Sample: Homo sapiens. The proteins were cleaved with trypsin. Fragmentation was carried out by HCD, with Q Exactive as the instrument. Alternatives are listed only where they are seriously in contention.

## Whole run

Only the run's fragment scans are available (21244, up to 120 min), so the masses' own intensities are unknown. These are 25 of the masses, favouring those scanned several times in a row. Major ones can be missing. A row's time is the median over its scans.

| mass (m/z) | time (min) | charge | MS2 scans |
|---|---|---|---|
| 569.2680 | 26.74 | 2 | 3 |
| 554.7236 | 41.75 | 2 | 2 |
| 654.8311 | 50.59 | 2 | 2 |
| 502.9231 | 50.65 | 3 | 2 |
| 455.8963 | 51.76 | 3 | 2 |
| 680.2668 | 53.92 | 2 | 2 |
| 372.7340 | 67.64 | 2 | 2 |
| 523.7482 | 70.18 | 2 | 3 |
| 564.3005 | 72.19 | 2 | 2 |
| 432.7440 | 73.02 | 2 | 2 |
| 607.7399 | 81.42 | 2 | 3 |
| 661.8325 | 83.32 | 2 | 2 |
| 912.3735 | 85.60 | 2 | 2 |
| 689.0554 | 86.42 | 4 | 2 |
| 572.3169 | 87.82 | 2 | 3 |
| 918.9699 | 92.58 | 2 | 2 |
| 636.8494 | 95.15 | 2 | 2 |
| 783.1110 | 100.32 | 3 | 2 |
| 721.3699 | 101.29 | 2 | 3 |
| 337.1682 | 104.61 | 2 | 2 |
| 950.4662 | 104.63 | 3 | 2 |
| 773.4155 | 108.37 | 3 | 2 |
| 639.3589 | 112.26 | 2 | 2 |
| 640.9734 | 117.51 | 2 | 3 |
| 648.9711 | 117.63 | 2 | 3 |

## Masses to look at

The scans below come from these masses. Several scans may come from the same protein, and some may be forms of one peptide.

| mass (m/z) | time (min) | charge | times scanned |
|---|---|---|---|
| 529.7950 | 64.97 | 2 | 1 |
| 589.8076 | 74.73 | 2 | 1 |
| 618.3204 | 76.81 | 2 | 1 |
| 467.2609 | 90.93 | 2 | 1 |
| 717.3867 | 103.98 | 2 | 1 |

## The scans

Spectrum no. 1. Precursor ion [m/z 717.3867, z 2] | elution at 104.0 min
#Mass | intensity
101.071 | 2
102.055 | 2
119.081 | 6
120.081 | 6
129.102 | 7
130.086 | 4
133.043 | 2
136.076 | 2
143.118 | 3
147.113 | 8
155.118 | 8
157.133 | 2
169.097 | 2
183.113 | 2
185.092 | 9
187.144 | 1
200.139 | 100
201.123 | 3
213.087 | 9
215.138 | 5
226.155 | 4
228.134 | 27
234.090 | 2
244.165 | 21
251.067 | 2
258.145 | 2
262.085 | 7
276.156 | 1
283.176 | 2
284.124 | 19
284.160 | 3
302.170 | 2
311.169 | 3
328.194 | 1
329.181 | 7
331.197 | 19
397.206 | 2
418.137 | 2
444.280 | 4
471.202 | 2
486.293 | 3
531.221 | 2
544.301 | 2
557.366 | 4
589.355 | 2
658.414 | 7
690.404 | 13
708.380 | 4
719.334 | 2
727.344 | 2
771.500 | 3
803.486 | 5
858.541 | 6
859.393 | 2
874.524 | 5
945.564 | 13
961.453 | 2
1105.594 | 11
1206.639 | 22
Peak annotations: 147.11: y1 +K | 244.17: y2 +P | 331.20: y3 +S | 444.28: y4 +L | 557.37: y5 +I | 658.41: y6 +T | 771.50: y7 +I | 945.56: y9 +SS | 1105.59: y10 +C[Carbamidomethyl] | 1206.64: y11 +T | 228.13: b2 +[Carbamidomethyl]-GL | 329.18: b3 +T | 129.10: y1-H2O | 130.09: y1-NH3 | 226.16: y2-H2O | 544.30: y10-H2O 2+ | 311.17: b3-H2O | 471.20: b4-H2O | 859.39: b8-H2O | 200.14: a2 | 708.38: p-H2O 2+ | 183.11: int. SI-H2O | 185.09: int. SP | 187.14: int. LT-CO | 201.12: int. SI | 215.14: int. LT | 234.09: int. TC[Carbamidomethyl]-CO | 262.09: int. TC[Carbamidomethyl] | 284.16: int. SIT-H2O | 302.17: int. SIT | 133.04: imm(C(cam))
Best candidate: [Carbamidomethyl]-GLTC[Carbamidomethyl]SSITILSPK, probability 70%
From: Kallikrein-10 (KLK10, O43240), if the peptide is right

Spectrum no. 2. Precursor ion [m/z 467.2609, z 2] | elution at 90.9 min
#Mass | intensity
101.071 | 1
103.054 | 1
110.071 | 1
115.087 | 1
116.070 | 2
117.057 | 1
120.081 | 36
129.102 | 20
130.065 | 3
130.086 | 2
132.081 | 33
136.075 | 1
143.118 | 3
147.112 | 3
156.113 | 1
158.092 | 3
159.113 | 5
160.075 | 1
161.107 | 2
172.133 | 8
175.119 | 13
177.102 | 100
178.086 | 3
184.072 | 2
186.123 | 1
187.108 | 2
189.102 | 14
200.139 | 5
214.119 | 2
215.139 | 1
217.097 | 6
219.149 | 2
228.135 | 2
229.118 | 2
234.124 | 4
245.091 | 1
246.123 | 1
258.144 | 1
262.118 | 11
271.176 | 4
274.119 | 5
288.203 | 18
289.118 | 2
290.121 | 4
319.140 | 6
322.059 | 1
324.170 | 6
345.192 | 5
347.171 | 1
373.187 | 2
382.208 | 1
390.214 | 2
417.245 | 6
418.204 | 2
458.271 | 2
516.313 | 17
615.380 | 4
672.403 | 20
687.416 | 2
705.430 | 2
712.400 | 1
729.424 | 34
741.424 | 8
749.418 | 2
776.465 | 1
Peak annotations: 175.12: y1 +R | 288.20: y2 +L | 417.25: y3 +E | 516.31: y4 +V | 615.38: y5 +V | 672.40: y6 +G | 729.42: y7 +G | 262.12: b2 +[Carbamidomethyl]-FG | 319.14: b3 +G | 418.20: b4 +V | 158.09: y1-NH3 | 271.18: y2-NH3 | 712.40: y7-NH3 | 177.10: a1 | 234.12: a2 | 390.21: a4 | 214.12: int. GGV | 229.12: int. VE | 120.08: imm(F)
Best candidate: [Carbamidomethyl]-FGGVVELR, probability 85%
From: Ribose-5-phosphate isomerase (RPIA, P49247)

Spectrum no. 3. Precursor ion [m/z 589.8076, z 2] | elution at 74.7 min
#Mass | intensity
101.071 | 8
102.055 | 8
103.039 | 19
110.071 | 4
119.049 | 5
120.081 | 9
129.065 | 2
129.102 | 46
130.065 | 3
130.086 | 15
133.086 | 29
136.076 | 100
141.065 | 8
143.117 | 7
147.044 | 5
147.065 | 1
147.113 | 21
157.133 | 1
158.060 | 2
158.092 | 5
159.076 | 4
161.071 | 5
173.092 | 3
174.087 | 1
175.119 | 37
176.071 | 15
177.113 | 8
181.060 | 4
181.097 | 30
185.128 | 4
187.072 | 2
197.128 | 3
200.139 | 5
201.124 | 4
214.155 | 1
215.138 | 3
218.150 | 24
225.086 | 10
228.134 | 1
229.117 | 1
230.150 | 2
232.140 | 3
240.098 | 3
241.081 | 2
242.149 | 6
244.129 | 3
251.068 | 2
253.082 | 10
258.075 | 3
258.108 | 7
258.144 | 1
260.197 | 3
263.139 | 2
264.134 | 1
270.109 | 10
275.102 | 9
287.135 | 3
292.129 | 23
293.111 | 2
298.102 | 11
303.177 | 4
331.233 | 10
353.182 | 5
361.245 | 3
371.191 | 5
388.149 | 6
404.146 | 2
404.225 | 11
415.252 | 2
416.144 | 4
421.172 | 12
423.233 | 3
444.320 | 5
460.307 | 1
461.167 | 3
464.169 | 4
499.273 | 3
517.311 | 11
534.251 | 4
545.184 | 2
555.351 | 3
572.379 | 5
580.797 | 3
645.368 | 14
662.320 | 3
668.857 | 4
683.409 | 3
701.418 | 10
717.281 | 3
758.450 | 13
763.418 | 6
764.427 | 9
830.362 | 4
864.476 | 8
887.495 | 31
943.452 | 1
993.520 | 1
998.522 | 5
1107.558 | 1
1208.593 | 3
Peak annotations: 175.12: y1 +R | 232.14: y2 +G | 303.18: y3 +A | 404.23: y4 +T | 517.31: y5 +I | 645.37: y6 +Q | 758.45: y7 +L | 887.50: y8 +E | 292.13: b2 +YQ | 421.17: b3 +E | 534.25: b4 +L | 662.32: b5 +Q | 158.09: y1-NH3 | 998.52: y9-NH3 | 499.27: y9-H2O 2+ | 275.10: b2-NH3 | 404.15: b3-NH3 | 264.13: a2 | 353.18: int. QEL-H2O | 371.19: int. QEL | 101.07: imm(Q) | 102.06: imm(E) | 136.08: imm(Y)
Best candidate: YQELQITAGR, probability 90%
From: Keratin, type II cytoskeletal 1b (KRT77, Q7Z794) (or a close relative)

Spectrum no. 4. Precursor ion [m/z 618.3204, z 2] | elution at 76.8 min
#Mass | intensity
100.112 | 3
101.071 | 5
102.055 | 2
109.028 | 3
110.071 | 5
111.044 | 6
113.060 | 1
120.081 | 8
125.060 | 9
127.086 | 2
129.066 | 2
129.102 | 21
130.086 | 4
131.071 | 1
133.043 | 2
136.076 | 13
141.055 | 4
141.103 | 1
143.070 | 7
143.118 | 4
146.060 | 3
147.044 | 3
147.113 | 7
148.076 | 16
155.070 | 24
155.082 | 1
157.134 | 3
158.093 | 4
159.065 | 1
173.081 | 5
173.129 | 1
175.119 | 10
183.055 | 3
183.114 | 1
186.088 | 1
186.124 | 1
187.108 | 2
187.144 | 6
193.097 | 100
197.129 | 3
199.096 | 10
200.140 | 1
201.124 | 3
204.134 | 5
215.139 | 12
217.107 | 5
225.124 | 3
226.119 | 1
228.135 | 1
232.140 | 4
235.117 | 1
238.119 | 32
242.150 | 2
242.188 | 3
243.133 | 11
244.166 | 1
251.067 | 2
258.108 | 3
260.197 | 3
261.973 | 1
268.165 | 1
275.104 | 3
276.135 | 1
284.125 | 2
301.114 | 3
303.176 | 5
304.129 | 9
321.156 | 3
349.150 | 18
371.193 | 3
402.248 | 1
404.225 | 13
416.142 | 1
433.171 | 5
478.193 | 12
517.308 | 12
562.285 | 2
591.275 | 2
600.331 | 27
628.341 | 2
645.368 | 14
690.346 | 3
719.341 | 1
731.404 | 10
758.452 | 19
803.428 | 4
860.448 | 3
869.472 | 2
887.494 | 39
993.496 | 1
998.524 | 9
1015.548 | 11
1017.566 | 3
Relative to scan 3, the neutral mass is about 57.03 Da heavier. Recurring here: that scan's y1, y2, y3, y4, y5, y6, y7 and y8. Moved by the same mass: scan 3's b2 to 349.15, b3 to 478.19, b4 to 591.28, b5 to 719.34.
Peak annotations: 175.12: y1 +R | 232.14: y2 +G | 303.18: y3 +A | 404.23: y4 +T | 517.31: y5 +I | 645.37: y6 +Q | 758.45: y7 +L | 887.49: y8 +E | 1015.55: y9 +Q | 349.15: b2 +[Carbamidomethyl]-YQ | 478.19: b3 +E | 591.28: b4 +L | 719.34: b5 +Q | 158.09: y1-NH3 | 628.34: y6-NH3 | 998.52: y9-NH3 | 193.10: a1 | 321.16: a2 | 129.07: int. AG | 187.14: int. IT-CO | 197.13: int. IT-H2O | 215.14: int. IT | 225.12: int. EL-H2O | 242.15: int. LQ | 243.13: int. EL | 258.11: int. QE | 371.19: int. QEL | 101.07: imm(Q) | 102.06: imm(E) | 136.08: imm(Y)
Best candidate: [Carbamidomethyl]-YQELQITAGR, probability 85%
From: Keratin, type II cytoskeletal 1b (KRT77, Q7Z794) (or a close relative)

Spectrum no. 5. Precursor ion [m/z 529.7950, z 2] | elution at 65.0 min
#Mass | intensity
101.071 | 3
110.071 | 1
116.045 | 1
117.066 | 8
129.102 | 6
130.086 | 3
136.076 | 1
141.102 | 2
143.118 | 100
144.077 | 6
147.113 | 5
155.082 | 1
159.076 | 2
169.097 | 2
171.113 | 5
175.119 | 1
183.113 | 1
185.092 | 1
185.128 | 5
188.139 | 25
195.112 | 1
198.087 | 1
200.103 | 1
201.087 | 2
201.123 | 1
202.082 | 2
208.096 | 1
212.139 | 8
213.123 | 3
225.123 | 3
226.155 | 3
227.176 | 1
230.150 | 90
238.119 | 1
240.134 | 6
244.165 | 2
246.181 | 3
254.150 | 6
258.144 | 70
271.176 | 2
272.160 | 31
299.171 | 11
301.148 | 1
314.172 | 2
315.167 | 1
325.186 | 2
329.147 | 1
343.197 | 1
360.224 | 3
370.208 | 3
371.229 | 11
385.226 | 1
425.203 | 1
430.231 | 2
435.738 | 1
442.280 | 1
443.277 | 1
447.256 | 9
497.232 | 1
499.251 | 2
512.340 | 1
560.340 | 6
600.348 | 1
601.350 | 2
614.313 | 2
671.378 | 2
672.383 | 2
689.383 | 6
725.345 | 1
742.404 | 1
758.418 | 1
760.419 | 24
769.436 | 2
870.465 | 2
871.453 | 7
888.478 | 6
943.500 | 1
Peak annotations: 147.11: y1 +K | 246.18: y2 +V | 360.22: y3 +N | 447.26: y4 +S | 560.34: y5 +I | 689.38: y6 +E | 760.42: y7 +A | 888.48: y8 +Q | 171.11: b1 +[Carbamidomethyl]-L | 299.17: b2 +Q | 370.21: b3 +A | 499.25: b4 +E | 129.10: y1-H2O | 130.09: y1-NH3 | 343.20: y3-NH3 | 430.23: y4-NH3 | 272.16: y5-NH3 2+ | 671.38: y6-H2O | 742.40: y7-H2O | 870.47: y8-H2O | 871.45: y8-NH3 | 435.74: y8-H2O 2+ | 143.12: a1 | 271.18: a2 | 183.11: int. IS-H2O | 200.10: int. QA | 201.09: int. AE | 201.12: int. IS | 202.08: int. SN | 301.15: int. SNV | 314.17: int. AEI | 315.17: int. ISN | 329.15: int. QAE | 101.07: imm(Q)
Best candidate: [Carbamidomethyl]-LQAEISNVK, probability 90%
From: Keratin, type II cytoskeletal 1b (KRT77, Q7Z794) (or a close relative)

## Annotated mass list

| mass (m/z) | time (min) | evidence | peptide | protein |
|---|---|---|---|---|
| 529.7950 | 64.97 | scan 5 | [Carbamidomethyl]-LQAEISNVK | KRT77 (or a close relative) |
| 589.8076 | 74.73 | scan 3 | YQELQITAGR | KRT77 (or a close relative) |
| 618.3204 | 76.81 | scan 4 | [Carbamidomethyl]-YQELQITAGR | KRT77 (or a close relative) |
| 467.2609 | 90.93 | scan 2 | [Carbamidomethyl]-FGGVVELR | RPIA |
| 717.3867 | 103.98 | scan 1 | [Carbamidomethyl]-GLTC[Carbamidomethyl]SSITILSPK (uncertain) | KLK10, if the peptide is right |

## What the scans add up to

- Scans 3, 4 and 5: 2 peptides of Keratin, type II cytoskeletal 1b (KRT77, Q7Z794). These scans cover residues 361-370 and 392-400 of its 578 residues.